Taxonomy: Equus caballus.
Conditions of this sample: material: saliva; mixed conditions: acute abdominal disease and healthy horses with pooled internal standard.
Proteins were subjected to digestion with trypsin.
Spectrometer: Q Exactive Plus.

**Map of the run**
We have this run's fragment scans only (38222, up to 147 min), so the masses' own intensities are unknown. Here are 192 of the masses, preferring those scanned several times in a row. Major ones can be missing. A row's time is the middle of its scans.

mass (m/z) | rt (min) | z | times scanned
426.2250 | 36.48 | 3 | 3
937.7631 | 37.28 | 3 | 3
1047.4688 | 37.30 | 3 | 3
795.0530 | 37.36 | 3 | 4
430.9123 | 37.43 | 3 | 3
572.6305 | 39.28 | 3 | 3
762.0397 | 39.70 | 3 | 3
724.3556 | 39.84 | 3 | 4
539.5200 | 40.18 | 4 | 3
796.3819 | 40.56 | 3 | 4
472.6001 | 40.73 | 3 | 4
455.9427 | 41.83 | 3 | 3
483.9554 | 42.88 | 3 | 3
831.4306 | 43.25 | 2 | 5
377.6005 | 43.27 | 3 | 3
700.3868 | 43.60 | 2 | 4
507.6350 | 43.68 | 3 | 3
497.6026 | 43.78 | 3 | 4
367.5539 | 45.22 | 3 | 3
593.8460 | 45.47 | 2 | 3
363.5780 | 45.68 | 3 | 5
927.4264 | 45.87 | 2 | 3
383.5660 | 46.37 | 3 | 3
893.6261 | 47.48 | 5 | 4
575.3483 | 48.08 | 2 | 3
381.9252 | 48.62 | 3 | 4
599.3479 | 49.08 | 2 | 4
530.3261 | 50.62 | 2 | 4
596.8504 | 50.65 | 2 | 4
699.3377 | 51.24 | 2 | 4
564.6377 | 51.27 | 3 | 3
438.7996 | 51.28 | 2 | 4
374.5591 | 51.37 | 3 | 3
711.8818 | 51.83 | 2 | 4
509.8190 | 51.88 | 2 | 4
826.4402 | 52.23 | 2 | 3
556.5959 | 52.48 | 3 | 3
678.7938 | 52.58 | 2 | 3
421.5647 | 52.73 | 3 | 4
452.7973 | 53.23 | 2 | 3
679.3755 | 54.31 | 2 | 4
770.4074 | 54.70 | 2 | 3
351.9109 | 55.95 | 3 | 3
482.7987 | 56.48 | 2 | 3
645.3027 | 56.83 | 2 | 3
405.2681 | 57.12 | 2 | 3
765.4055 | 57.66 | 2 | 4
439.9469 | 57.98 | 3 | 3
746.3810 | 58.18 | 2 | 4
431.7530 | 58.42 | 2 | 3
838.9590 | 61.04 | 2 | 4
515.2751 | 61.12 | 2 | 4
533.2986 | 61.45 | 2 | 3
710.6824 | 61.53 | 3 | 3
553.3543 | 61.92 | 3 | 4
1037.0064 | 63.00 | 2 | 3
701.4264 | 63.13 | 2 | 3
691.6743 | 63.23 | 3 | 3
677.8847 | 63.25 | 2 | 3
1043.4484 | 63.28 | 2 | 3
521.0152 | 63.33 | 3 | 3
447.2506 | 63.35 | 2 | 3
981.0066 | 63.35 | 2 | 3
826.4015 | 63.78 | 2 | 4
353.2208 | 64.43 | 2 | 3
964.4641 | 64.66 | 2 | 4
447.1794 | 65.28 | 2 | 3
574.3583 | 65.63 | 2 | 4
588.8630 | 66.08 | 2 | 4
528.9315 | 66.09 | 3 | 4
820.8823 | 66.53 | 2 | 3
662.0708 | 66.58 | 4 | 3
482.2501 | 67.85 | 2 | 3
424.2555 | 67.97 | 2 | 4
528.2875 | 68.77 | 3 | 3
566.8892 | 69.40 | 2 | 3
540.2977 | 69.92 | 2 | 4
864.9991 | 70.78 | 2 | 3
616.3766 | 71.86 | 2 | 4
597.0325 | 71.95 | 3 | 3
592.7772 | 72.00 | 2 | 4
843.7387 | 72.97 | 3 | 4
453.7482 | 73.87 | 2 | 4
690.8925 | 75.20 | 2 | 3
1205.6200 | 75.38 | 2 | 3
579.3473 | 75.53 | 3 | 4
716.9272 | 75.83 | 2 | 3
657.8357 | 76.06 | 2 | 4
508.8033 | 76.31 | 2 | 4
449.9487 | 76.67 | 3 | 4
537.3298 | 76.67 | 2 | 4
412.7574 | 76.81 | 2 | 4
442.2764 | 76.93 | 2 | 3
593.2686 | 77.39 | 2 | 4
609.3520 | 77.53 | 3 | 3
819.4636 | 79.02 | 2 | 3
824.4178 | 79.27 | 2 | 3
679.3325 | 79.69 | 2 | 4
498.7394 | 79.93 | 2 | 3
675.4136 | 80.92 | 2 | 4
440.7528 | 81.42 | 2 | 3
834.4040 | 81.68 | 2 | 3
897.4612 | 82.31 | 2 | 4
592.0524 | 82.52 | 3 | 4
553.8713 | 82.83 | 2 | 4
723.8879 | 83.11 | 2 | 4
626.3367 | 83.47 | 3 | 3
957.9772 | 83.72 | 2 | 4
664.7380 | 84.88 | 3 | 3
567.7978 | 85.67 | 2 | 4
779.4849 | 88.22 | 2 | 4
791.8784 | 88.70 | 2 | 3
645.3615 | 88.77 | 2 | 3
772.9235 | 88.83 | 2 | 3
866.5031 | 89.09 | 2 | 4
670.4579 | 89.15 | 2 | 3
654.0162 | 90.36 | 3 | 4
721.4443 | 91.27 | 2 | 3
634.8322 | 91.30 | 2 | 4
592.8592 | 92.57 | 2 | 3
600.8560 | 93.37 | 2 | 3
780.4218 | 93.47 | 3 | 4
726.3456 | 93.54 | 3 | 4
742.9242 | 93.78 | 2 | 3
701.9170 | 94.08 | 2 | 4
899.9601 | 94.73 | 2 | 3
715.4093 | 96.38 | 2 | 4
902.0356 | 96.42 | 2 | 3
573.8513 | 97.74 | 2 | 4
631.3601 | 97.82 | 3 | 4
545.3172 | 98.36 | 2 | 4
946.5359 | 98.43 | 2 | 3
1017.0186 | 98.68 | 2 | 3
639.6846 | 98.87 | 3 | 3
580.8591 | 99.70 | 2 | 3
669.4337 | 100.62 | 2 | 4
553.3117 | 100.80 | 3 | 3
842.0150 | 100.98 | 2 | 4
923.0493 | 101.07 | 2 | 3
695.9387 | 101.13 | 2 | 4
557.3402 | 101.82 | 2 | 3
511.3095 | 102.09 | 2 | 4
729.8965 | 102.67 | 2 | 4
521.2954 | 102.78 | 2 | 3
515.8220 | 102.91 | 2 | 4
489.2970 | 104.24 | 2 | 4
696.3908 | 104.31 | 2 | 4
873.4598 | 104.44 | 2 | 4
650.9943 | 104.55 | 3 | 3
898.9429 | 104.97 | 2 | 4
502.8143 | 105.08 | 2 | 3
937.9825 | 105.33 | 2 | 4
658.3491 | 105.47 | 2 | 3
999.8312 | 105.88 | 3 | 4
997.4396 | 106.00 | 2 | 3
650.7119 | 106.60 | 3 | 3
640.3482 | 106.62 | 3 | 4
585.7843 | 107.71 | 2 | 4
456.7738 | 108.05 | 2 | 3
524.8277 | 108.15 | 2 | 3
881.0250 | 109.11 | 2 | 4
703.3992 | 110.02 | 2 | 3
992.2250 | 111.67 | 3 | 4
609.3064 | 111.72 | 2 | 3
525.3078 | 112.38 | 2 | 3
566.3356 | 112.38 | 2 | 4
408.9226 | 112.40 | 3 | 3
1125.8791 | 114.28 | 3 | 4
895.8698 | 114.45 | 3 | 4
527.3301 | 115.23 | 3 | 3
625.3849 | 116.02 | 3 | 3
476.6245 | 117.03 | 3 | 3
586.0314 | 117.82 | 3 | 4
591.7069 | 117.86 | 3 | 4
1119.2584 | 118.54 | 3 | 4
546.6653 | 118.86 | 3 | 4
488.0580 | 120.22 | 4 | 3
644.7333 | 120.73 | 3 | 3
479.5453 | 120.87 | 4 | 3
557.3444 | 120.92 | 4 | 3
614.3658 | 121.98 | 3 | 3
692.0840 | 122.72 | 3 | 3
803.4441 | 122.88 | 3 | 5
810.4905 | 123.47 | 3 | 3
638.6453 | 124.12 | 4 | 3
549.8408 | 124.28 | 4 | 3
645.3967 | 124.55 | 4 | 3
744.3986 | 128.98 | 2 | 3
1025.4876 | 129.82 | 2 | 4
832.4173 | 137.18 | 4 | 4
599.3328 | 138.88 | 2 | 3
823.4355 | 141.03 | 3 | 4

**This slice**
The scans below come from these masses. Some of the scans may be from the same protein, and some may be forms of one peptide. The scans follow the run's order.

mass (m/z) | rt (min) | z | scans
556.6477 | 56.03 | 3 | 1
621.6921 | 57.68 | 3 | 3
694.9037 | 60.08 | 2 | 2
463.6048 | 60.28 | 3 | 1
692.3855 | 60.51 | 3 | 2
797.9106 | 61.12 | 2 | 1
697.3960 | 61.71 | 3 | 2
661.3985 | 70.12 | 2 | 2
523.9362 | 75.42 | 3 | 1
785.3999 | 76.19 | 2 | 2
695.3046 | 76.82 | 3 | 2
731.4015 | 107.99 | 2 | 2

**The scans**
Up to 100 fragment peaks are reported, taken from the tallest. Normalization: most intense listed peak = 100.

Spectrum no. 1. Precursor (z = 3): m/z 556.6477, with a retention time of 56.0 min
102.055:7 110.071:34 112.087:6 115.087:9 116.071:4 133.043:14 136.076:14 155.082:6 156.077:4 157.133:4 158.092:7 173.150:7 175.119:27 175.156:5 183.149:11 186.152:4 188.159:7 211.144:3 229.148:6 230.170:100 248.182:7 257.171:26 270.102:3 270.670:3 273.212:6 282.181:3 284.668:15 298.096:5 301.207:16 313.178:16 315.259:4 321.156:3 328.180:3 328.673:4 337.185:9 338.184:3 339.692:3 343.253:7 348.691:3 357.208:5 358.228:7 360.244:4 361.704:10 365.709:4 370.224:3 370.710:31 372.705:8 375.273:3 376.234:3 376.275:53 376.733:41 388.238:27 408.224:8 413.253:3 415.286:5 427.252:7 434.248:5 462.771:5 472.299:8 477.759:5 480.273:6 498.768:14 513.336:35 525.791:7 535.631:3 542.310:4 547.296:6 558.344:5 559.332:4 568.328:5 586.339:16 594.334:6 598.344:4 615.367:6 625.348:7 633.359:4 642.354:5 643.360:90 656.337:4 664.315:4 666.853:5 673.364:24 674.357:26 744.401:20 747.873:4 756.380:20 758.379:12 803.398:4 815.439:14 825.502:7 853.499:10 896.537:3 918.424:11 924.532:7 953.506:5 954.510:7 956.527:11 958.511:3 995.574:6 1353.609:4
Call: (tmt)-ASPTGPLAAC(cam)HK(tmt), probability 0.99
Assignments: 110.071 [H immonium], 133.043 [C(cam) immonium], 230.170 [cleaved tag], 257.171 [y2^2], 273.212 [a1], 282.181 [PLA internal], 301.207 [b1], 328.673 [y3-NH3^2], 337.185 [y3^2], 360.244 [a2], 370.224 [b2-H2O], 372.705 [y4^2], 376.275 [y1], 388.238 [b2], 408.224 [y5^2], 513.336 [y2], 558.344 [a4], 568.328 [b4-H2O], 586.339 [b4], 615.367 [a5], 625.348 [b5-H2O], 643.360 [b5], 656.337 [y3-NH3], 673.364 [y3], 744.401 [y4], 815.439 [y5], 825.502 [a7], 853.499 [b7], 896.537 [a8], 924.532 [b8], 995.574 [b9]

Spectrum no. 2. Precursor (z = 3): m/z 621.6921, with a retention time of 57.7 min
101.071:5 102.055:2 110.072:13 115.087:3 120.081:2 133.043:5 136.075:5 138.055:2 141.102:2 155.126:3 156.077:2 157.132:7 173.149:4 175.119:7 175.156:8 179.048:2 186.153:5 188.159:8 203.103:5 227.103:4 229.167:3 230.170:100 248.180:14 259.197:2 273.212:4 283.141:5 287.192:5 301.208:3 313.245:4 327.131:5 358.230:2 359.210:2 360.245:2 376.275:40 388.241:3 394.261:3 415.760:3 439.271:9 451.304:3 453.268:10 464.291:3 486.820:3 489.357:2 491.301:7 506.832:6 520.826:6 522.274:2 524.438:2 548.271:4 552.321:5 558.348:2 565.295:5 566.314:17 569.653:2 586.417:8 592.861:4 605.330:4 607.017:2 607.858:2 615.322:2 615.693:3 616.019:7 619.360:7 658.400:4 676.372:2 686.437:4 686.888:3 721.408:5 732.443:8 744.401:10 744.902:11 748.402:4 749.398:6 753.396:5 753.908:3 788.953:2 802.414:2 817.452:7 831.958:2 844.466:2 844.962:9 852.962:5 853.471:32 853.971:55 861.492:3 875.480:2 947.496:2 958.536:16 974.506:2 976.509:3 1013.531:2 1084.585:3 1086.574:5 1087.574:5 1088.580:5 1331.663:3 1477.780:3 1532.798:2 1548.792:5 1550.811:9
Call: (tmt)-GTC(cam)K(tmt)PELQDK(tmt), probability 0.99
Assignments: 101.071 [Q immonium], 102.055 [E immonium], 133.043 [C(cam) immonium], 230.170 [cleaved tag], 259.197 [a1], 287.192 [b1], 360.245 [a2], 376.275 [y1], 388.241 [b2], 439.271 [y7^3], 453.268 [b4^2], 491.301 [y2], 548.271 [b3], 566.314 [b6^2], 615.693 [p-H2O^3], 616.019 [p-NH3^3], 619.360 [y3], 658.400 [y7^2], 686.888 [b8^2], 732.443 [y4], 744.401 [b9^2], 744.902 [b9^2 M+1], 788.953 [y9^2], 844.466 [y5-NH3], 861.492 [y5], 958.536 [y6]

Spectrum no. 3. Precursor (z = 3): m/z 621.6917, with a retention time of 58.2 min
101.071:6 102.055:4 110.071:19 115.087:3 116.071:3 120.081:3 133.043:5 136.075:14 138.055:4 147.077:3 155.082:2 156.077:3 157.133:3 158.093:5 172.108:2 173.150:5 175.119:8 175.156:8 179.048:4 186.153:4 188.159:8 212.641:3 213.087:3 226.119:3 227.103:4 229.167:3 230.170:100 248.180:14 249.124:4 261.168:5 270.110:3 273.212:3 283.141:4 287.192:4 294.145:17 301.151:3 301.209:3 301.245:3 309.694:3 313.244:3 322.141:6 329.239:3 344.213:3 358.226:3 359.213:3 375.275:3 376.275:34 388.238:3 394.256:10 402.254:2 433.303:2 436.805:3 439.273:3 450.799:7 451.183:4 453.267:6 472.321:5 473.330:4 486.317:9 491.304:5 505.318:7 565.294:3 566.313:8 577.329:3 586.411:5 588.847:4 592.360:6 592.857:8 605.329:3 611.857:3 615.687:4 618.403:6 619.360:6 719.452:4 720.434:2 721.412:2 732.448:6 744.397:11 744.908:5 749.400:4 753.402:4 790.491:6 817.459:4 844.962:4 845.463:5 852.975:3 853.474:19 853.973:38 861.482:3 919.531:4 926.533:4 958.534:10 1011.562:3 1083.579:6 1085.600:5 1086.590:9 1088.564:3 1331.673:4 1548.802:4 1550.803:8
The same precursor as scan 2. Recurring here: scan 2's b9^2, y1, y2, y3, y4, y5, y6 and y7^3.
Call: (tmt)-GTC(cam)K(tmt)PELQDK(tmt), probability 0.90
Assignments: 101.071 [Q immonium], 102.055 [E immonium], 133.043 [C(cam) immonium], 230.170 [cleaved tag], 287.192 [b1], 376.275 [y1], 388.238 [b2], 439.273 [y7^3], 453.267 [b4^2], 491.304 [y2], 566.313 [b6^2], 615.687 [p-H2O^3], 619.360 [y3], 732.448 [y4], 744.397 [b9^2], 861.482 [y5], 958.534 [y6]

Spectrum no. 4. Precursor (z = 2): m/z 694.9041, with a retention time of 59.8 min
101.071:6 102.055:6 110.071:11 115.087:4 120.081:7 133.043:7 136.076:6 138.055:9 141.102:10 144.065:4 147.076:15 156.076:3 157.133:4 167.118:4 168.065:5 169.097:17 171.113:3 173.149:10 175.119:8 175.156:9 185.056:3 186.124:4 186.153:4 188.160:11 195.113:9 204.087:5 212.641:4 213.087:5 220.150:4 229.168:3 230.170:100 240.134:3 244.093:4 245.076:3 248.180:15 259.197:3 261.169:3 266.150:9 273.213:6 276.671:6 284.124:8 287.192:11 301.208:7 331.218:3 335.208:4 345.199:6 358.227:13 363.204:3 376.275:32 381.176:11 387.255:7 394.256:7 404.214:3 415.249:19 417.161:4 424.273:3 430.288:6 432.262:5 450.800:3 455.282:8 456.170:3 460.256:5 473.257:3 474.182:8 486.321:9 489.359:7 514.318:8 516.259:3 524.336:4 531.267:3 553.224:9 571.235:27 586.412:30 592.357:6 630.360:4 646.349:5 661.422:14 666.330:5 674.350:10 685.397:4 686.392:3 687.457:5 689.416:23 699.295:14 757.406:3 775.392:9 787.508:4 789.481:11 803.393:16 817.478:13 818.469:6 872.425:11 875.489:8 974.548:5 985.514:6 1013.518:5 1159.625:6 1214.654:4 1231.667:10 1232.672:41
Call: (tmt)-GQVC(cam)EPLK(tmt), probability 0.99
Assignments: 101.071 [Q immonium], 102.055 [E immonium], 133.043 [C(cam) immonium], 230.170 [cleaved tag], 259.197 [a1], 287.192 [b1], 358.227 [y4^2], 376.275 [y1], 387.255 [a2], 415.249 [b2], 486.321 [a3], 489.359 [y2], 514.318 [b3], 586.412 [y3], 646.349 [a4], 674.350 [b4], 686.392 [p-NH3^2], 775.392 [a5], 803.393 [b5], 875.489 [y5], 974.548 [y6], 1013.518 [b7]

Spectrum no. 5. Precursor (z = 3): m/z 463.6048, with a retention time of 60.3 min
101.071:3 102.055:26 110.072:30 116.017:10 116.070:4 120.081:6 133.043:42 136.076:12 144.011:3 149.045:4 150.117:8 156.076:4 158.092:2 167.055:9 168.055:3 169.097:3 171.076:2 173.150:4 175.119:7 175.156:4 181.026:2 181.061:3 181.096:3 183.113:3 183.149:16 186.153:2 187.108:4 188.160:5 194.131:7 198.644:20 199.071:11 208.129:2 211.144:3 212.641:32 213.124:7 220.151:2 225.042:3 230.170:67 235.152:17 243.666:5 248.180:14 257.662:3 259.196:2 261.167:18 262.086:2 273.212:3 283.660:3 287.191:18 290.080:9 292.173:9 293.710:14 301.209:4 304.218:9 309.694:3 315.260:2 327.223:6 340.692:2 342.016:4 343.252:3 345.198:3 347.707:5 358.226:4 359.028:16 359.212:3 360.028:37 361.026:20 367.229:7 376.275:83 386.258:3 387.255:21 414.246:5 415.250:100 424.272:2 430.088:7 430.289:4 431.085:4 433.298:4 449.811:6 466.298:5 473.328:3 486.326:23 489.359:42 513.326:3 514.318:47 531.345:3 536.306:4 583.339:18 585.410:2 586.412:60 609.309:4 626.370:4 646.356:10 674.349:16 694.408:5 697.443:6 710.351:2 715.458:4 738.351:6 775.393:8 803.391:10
Same neutral mass as scan 4, at another charge and at about the same time. Recurring here: that scan's b1, b2, b3, b4, b5, y1, y2 and y3.
Call: (tmt)-GQVC(cam)EPLK(tmt), probability 0.99
Assignments: 101.071 [Q immonium], 102.055 [E immonium], 133.043 [C(cam) immonium], 230.170 [cleaved tag], 259.196 [a1], 287.191 [b1], 293.710 [y3^2], 376.275 [y1], 387.255 [a2], 415.250 [b2], 486.326 [a3], 489.359 [y2], 514.318 [b3], 586.412 [y3], 646.356 [a4], 674.349 [b4], 697.443 [y4-H2O], 715.458 [y4], 775.393 [a5], 803.391 [b5]

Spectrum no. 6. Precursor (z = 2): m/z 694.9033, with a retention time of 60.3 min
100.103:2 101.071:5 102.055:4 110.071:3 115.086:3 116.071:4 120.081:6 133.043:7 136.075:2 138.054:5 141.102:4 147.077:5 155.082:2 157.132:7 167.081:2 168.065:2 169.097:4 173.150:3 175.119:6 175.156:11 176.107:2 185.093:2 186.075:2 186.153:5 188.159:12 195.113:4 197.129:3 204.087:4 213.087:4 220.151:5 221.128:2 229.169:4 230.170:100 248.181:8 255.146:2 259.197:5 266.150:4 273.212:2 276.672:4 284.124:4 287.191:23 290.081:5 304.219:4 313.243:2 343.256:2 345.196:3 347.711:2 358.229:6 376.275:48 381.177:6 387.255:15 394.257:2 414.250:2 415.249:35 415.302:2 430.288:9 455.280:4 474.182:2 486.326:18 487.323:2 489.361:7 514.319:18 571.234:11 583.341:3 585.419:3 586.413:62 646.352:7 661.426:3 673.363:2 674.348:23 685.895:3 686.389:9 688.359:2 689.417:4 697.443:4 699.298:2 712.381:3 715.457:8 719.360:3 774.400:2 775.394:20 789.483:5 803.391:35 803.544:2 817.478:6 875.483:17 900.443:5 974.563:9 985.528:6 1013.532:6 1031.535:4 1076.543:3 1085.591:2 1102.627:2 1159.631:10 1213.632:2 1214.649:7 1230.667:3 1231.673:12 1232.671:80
The same neutral mass as scan 5, at another charge and at about the same time. The peaks in common include scan 5's b2, b3, b4, b5, y1, y2, y3 and y4.
Call: (tmt)-GQVC(cam)EPLK(tmt), probability 0.99
Assignments: 101.071 [Q immonium], 102.055 [E immonium], 133.043 [C(cam) immonium], 230.170 [cleaved tag], 259.197 [a1], 287.191 [b1], 290.081 [C(cam)E internal], 358.229 [y4^2], 376.275 [y1], 387.255 [a2], 415.249 [b2], 486.326 [a3], 489.361 [y2], 514.319 [b3], 586.413 [y3], 646.352 [a4], 674.348 [b4], 685.895 [p-H2O^2], 686.389 [p-NH3^2], 697.443 [y4-H2O], 715.457 [y4], 775.394 [a5], 803.391 [b5], 875.483 [y5], 900.443 [b6], 974.563 [y6], 985.528 [a7], 1013.532 [b7], 1085.591 [y7-NH3]

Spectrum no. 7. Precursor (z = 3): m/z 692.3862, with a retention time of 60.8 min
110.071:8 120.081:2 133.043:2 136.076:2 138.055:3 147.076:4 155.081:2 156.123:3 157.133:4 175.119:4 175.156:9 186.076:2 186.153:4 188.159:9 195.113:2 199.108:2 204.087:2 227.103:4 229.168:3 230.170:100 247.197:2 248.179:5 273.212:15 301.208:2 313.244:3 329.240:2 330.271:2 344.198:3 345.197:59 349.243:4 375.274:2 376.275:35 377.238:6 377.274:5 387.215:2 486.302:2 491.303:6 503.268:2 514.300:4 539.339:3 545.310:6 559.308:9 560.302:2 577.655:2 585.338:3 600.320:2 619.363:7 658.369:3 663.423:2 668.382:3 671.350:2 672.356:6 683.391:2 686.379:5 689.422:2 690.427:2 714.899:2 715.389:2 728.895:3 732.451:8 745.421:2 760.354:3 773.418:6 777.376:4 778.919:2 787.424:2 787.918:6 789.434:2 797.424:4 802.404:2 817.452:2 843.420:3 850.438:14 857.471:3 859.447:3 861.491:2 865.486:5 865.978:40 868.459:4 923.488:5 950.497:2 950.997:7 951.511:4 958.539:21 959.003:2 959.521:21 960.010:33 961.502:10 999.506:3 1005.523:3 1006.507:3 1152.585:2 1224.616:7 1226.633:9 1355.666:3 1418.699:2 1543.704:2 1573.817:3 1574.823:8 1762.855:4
Relative to scan 2, this peptide measures about 212.08 Da heavier. Recurring here: that scan's y1, y2, y3, y4, y5 and y6. Shifted by that mass, divided by the ion's charge: that scan's b2 to 600.320 (b4 here), b3 to 760.354 (b5 here), b4^2 to 559.308 (b6^2 here), b6^2 to 672.356 (b8^2 here), b9^2 to 850.438 (b11^2 here).
Call: (tmt)-DPGTC(cam)K(tmt)PELQDK(tmt), probability 0.99
Assignments: 133.043 [C(cam) immonium], 230.170 [cleaved tag], 345.197 [b1], 376.275 [y1], 491.303 [y2], 559.308 [b6^2], 577.655 [y11^3], 600.320 [b4], 619.363 [y3], 672.356 [b8^2], 686.379 [p-H2O^3], 728.895 [b9^2], 732.451 [y4], 760.354 [b5], 773.418 [PGTC(cam)K(tmt) internal], 817.452 [y10^2], 850.438 [b11^2], 857.471 [y11-NH3^2], 861.491 [y5], 865.978 [y11^2], 958.539 [y6]

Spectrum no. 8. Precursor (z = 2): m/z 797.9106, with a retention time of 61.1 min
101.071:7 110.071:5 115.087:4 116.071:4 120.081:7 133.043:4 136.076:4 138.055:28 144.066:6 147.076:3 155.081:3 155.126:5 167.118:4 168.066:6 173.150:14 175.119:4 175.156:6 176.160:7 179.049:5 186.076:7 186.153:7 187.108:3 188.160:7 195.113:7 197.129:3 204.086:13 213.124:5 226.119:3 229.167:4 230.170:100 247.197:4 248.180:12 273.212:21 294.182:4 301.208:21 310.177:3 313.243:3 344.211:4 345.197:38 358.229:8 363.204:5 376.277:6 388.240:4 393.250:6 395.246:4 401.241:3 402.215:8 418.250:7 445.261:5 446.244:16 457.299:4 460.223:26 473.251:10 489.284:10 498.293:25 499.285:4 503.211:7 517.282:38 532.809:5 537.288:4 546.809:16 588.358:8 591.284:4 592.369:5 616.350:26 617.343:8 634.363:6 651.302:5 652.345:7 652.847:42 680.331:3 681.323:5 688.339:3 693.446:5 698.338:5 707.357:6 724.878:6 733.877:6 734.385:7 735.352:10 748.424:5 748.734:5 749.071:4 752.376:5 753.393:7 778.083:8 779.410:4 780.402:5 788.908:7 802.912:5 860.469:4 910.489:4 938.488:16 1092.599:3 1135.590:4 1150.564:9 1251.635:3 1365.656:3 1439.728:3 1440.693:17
Call: (tmt)-DDFQK(tmt)PDGSQ, probability 0.95
Assignments: 101.071 [Q immonium], 120.081 [F immonium], 147.076 [y1], 230.170 [cleaved tag], 345.197 [b1], 460.223 [b2], 503.211 [y5], 546.809 [b5^2], 652.847 [b7^2], 707.357 [a4], 724.878 [b9^2], 735.352 [b4], 788.908 [p-H2O^2], 860.469 [y6], 1092.599 [b5], 1135.590 [y8]

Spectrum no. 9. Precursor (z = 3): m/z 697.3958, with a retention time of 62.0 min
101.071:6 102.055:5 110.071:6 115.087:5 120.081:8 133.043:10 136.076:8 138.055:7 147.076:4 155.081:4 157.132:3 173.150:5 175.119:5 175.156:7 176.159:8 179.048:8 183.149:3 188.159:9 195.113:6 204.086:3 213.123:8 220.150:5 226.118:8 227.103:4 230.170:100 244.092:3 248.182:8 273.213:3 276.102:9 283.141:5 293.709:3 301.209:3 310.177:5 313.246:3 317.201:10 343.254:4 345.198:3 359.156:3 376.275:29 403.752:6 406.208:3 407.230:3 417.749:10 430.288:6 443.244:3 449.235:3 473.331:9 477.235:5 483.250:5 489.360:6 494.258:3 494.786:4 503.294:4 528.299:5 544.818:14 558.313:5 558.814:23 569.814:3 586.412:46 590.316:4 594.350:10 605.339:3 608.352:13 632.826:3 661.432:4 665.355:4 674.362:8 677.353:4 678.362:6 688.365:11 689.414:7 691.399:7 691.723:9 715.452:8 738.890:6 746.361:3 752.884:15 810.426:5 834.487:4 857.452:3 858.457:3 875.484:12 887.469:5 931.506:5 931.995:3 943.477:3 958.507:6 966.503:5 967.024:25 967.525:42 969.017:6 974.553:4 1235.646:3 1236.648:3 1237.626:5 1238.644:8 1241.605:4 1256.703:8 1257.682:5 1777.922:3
Against scan 4, this peptide measures about 701.37 Da heavier. Shared peaks include scan 4's y1, y2, y3, y5 and y6.
Call: (tmt)-SC(cam)K(tmt)PGQVC(cam)EPLK(tmt), probability 0.99
Assignments: 101.071 [Q immonium], 102.055 [E immonium], 133.043 [C(cam) immonium], 230.170 [cleaved tag], 283.141 [PGQ internal], 293.709 [y3^2], 317.201 [b1], 376.275 [y1], 417.749 [b3^2], 449.235 [a2], 477.235 [b2], 489.360 [y2], 494.786 [b5^2], 558.814 [b6^2], 586.412 [y3], 608.352 [b7^2], 688.365 [b8^2], 691.723 [p-NH3^3], 715.452 [y4], 752.884 [b9^2], 834.487 [b3], 858.457 [y5-NH3], 875.484 [y5], 974.553 [y6]

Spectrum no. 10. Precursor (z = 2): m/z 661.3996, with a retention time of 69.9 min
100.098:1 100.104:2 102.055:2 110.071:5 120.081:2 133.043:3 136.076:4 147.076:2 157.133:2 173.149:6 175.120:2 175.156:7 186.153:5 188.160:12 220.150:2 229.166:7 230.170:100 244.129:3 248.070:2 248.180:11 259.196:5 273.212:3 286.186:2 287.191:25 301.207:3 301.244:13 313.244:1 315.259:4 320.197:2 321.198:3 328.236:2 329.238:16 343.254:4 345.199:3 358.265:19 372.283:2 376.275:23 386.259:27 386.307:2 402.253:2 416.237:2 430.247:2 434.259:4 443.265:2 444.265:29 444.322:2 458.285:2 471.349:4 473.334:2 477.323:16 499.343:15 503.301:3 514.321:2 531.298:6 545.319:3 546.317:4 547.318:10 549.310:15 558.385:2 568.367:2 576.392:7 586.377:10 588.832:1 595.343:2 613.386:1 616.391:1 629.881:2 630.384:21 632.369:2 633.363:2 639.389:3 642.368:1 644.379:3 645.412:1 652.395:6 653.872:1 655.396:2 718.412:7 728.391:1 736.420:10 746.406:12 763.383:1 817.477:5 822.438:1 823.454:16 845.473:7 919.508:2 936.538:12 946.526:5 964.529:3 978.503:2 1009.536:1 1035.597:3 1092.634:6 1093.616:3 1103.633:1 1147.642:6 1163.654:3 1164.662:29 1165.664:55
Call: (tmt)-GVLSC(cam)VTK(tmt), probability 0.99
Assignments: 133.043 [C(cam) immonium], 230.170 [cleaved tag], 259.196 [a1], 287.191 [b1], 358.265 [a2], 376.275 [y1], 386.259 [b2], 471.349 [a3], 477.323 [y2], 499.343 [b3], 558.385 [y3-H2O], 568.367 [b4-H2O], 576.392 [y3], 586.377 [b4], 652.395 [p-H2O^2], 718.412 [y4-H2O], 728.391 [b5-H2O], 736.420 [y4], 746.406 [b5], 817.477 [a6], 823.454 [y5], 845.473 [b6], 919.508 [y6-NH3], 936.538 [y6], 946.526 [b7], 1035.597 [y7]

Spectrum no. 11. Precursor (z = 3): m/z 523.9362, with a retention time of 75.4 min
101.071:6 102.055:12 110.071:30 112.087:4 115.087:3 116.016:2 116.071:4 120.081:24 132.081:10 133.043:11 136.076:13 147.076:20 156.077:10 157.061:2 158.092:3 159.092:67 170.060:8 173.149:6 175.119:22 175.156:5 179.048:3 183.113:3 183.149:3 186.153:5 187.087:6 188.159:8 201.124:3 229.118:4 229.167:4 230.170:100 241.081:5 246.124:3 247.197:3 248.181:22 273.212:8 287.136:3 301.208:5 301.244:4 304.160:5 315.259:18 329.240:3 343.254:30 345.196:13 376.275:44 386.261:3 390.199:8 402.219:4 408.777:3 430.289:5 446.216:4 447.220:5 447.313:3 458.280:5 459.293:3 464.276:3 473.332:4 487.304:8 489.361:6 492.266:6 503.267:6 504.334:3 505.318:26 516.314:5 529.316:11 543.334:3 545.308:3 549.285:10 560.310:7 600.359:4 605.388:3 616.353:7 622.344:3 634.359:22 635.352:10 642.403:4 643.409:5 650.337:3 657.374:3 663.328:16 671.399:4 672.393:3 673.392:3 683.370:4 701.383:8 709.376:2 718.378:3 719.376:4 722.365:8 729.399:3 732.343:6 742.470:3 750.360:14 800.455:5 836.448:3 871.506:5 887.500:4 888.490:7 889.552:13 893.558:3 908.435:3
Call: (tmt)-DFGNSWEEK(tmt), probability 0.99
Assignments: 102.055 [E immonium], 120.081 [F immonium], 159.092 [W immonium], 230.170 [cleaved tag], 345.196 [b1], 376.275 [y1], 487.304 [y2-H2O], 492.266 [b2], 505.318 [y2], 549.285 [b3], 616.353 [y3-H2O], 634.359 [y3], 663.328 [b4], 722.365 [a5], 732.343 [b5-H2O], 750.360 [b5]

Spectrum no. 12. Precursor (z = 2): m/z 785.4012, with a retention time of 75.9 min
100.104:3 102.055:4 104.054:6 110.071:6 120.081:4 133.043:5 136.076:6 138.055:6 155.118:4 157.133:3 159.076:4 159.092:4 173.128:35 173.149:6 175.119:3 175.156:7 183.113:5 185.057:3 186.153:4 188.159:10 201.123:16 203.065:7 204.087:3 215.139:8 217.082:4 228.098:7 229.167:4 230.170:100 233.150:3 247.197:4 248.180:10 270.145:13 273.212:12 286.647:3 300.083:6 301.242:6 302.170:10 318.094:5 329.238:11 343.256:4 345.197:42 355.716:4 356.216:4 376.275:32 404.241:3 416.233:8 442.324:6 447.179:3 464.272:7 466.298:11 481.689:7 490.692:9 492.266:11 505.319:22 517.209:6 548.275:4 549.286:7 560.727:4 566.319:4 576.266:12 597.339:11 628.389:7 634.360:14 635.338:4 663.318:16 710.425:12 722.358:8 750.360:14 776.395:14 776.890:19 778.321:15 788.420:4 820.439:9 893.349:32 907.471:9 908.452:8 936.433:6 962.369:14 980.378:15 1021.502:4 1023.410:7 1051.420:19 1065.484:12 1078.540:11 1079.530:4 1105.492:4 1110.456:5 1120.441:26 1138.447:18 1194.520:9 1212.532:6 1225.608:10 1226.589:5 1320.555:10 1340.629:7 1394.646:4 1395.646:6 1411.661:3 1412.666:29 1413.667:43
The same neutral mass as scan 11, at another charge. The peaks in common include that scan's b1, b2, b3, b5, y1, y2 and y3.
Call: (tmt)-DFGNSWEEK(tmt), probability 0.99
Assignments: 102.055 [E immonium], 120.081 [F immonium], 159.092 [W immonium], 230.170 [cleaved tag], 345.197 [b1], 376.275 [y1], 464.272 [a2], 492.266 [b2], 505.319 [y2], 549.286 [b3], 634.360 [y3], 750.360 [b5], 776.395 [p-H2O^2], 776.890 [p-NH3^2], 820.439 [y4], 907.471 [y5], 936.433 [b6], 1021.502 [y6], 1065.484 [b7], 1078.540 [y7], 1194.520 [b8], 1225.608 [y8]

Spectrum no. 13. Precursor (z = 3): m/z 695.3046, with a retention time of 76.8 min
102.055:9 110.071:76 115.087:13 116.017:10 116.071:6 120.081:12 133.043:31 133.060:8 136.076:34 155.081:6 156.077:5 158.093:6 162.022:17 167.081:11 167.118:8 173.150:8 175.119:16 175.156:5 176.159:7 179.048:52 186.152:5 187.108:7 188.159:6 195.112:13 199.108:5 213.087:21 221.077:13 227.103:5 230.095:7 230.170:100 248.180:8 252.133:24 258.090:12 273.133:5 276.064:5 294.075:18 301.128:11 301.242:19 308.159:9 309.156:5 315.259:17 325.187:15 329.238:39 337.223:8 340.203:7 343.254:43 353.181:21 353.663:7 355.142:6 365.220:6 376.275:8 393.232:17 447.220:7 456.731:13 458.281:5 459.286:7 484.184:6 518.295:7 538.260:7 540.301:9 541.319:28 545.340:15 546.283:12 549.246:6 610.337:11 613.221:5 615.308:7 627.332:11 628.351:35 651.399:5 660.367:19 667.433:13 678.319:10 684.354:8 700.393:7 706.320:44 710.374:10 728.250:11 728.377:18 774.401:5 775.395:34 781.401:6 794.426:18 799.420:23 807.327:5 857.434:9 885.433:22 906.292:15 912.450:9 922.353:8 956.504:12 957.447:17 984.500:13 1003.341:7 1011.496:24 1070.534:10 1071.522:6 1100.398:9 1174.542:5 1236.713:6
Call: (tmt)-VPDSPC(cam)VPPPPC(cam)EEDC(cam), probability 0.99
Assignments: 102.055 [E immonium], 133.043 [C(cam) immonium], 179.048 [y1], 230.170 [cleaved tag], 276.064 [y2-H2O], 294.075 [y2], 301.242 [a1], 329.238 [b1], 541.319 [b3], 610.337 [b4-H2O], 628.351 [b4], 857.434 [a6], 885.433 [b6], 906.292 [y7], 956.504 [a7], 984.500 [b7], 1003.341 [y8], 1100.398 [y9]

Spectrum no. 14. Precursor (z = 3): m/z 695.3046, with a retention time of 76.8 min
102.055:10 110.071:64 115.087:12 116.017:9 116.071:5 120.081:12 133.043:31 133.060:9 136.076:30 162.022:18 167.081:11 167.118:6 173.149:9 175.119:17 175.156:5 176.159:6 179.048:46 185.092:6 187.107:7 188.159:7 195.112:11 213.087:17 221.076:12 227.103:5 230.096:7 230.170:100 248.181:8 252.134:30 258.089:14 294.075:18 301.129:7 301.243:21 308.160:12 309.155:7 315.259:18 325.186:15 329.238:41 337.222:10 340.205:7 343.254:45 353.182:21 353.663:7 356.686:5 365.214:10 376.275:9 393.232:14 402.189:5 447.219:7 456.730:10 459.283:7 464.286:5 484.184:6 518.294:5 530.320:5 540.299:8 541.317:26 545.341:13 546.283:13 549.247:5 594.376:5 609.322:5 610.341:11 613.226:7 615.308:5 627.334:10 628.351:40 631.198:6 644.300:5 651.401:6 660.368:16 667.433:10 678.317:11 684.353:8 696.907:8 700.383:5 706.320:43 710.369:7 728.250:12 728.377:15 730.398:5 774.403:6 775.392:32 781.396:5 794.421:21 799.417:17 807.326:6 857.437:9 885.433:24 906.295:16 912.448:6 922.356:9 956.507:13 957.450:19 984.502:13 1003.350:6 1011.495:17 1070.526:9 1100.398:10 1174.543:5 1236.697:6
Same precursor as scan 13 and at about the same time. The peaks in common include scan 13's b4, b6, b7, y1, y2, y7, y8 and y9.
Call: (tmt)-VPDSPC(cam)VPPPPC(cam)EEDC(cam), probability 0.99
Assignments: 102.055 [E immonium], 133.043 [C(cam) immonium], 179.048 [y1], 230.170 [cleaved tag], 294.075 [y2], 301.243 [a1], 329.238 [b1], 541.317 [b3], 610.341 [b4-H2O], 628.351 [b4], 857.437 [a6], 885.433 [b6], 906.295 [y7], 956.507 [a7], 984.502 [b7], 1003.350 [y8], 1100.398 [y9]

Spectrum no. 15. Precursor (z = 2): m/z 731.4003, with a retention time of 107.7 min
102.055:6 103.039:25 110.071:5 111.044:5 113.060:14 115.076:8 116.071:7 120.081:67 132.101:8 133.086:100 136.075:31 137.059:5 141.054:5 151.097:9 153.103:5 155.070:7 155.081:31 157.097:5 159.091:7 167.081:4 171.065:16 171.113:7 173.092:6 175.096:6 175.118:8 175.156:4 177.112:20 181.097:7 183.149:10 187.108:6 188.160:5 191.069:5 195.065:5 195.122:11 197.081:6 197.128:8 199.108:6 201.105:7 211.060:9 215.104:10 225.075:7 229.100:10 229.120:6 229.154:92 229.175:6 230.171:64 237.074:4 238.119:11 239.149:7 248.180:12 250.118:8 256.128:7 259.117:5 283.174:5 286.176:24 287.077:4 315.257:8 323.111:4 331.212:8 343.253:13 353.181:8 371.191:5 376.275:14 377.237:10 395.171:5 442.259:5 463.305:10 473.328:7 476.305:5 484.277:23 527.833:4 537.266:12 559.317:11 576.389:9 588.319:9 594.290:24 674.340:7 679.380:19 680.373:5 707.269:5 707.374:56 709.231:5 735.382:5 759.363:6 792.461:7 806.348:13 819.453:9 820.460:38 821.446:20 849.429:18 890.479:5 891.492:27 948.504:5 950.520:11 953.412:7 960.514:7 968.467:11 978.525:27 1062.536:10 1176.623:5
Call: (tmt)-FC(cam)GLLASPTGPL, probability 0.99
Assignments: 120.081 [F immonium], 132.101 [y1], 229.154 [y2], 230.171 [cleaved tag], 238.119 [ASP-H2O internal], 256.128 [ASP internal], 286.176 [y3], 353.181 [PTGP internal], 377.237 [b1], 484.277 [y5], 537.266 [b2], 594.290 [b3], 679.380 [a4], 707.374 [b4], 792.461 [a5], 820.460 [b5], 891.492 [b6], 960.514 [b7-H2O], 978.525 [b7], 1176.623 [b9]

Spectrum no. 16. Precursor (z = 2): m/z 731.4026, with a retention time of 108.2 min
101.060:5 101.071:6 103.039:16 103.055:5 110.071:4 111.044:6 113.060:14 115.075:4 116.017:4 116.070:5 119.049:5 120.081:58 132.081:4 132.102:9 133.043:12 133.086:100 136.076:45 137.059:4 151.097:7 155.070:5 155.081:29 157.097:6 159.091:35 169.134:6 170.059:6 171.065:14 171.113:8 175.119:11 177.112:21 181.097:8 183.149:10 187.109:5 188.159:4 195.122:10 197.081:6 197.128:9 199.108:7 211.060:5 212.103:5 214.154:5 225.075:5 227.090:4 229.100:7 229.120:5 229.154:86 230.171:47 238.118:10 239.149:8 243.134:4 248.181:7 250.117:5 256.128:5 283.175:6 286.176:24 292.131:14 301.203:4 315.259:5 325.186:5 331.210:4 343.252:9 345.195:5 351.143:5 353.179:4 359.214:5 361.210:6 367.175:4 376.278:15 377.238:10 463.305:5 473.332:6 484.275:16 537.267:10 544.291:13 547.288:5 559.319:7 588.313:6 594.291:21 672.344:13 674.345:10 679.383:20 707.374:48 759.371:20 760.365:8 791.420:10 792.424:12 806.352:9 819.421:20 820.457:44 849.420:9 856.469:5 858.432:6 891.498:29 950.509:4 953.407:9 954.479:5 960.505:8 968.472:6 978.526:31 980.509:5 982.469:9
The same precursor as scan 15. Shared peaks include scan 15's b4, b5, b6, b7, y1, y2, y3 and y5.
Call: (tmt)-FC(cam)GLLASPTGPL, probability 0.99
Assignments: 120.081 [F immonium], 132.102 [y1], 133.043 [C(cam) immonium], 229.154 [y2], 230.171 [cleaved tag], 238.118 [ASP-H2O internal], 256.128 [ASP internal], 286.176 [y3], 353.179 [PTGP internal], 377.238 [b1], 484.275 [y5], 537.267 [b2], 594.291 [b3], 679.383 [a4], 707.374 [b4], 820.457 [b5], 891.498 [b6], 978.526 [b7]

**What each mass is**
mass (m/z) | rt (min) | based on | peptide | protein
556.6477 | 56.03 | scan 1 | (tmt)-ASPTGPLAAC(cam)HK(tmt) | FCGBP
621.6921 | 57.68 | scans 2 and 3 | (tmt)-GTC(cam)K(tmt)PELQDK(tmt) | FCGBP
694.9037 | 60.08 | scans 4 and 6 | (tmt)-GQVC(cam)EPLK(tmt) | FCGBP
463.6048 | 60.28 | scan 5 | (tmt)-GQVC(cam)EPLK(tmt) | FCGBP
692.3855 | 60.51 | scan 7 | (tmt)-DPGTC(cam)K(tmt)PELQDK(tmt) | FCGBP
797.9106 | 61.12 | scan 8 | (tmt)-DDFQK(tmt)PDGSQ | FCGBP
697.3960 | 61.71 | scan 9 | (tmt)-SC(cam)K(tmt)PGQVC(cam)EPLK(tmt) | FCGBP
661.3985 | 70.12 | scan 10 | (tmt)-GVLSC(cam)VTK(tmt) | FCGBP
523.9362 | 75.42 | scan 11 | (tmt)-DFGNSWEEK(tmt) | FCGBP
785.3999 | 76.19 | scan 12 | (tmt)-DFGNSWEEK(tmt) | FCGBP
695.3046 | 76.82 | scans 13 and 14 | (tmt)-VPDSPC(cam)VPPPPC(cam)EEDC(cam) | FCGBP
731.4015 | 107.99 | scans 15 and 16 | (tmt)-FC(cam)GLLASPTGPL | FCGBP

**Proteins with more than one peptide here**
- Scans 1, 2, 3, 4, 5, 6, 7, 8, 9, 10, 11, 12, 13, 14, 15 and 16: 10 peptides of Fc gamma binding protein (FCGBP, A0A3Q2I7S8). These scans cover residues 1102-1111, 1117-1153, 1159-1175 and 1322-1341 of its 2702 residues.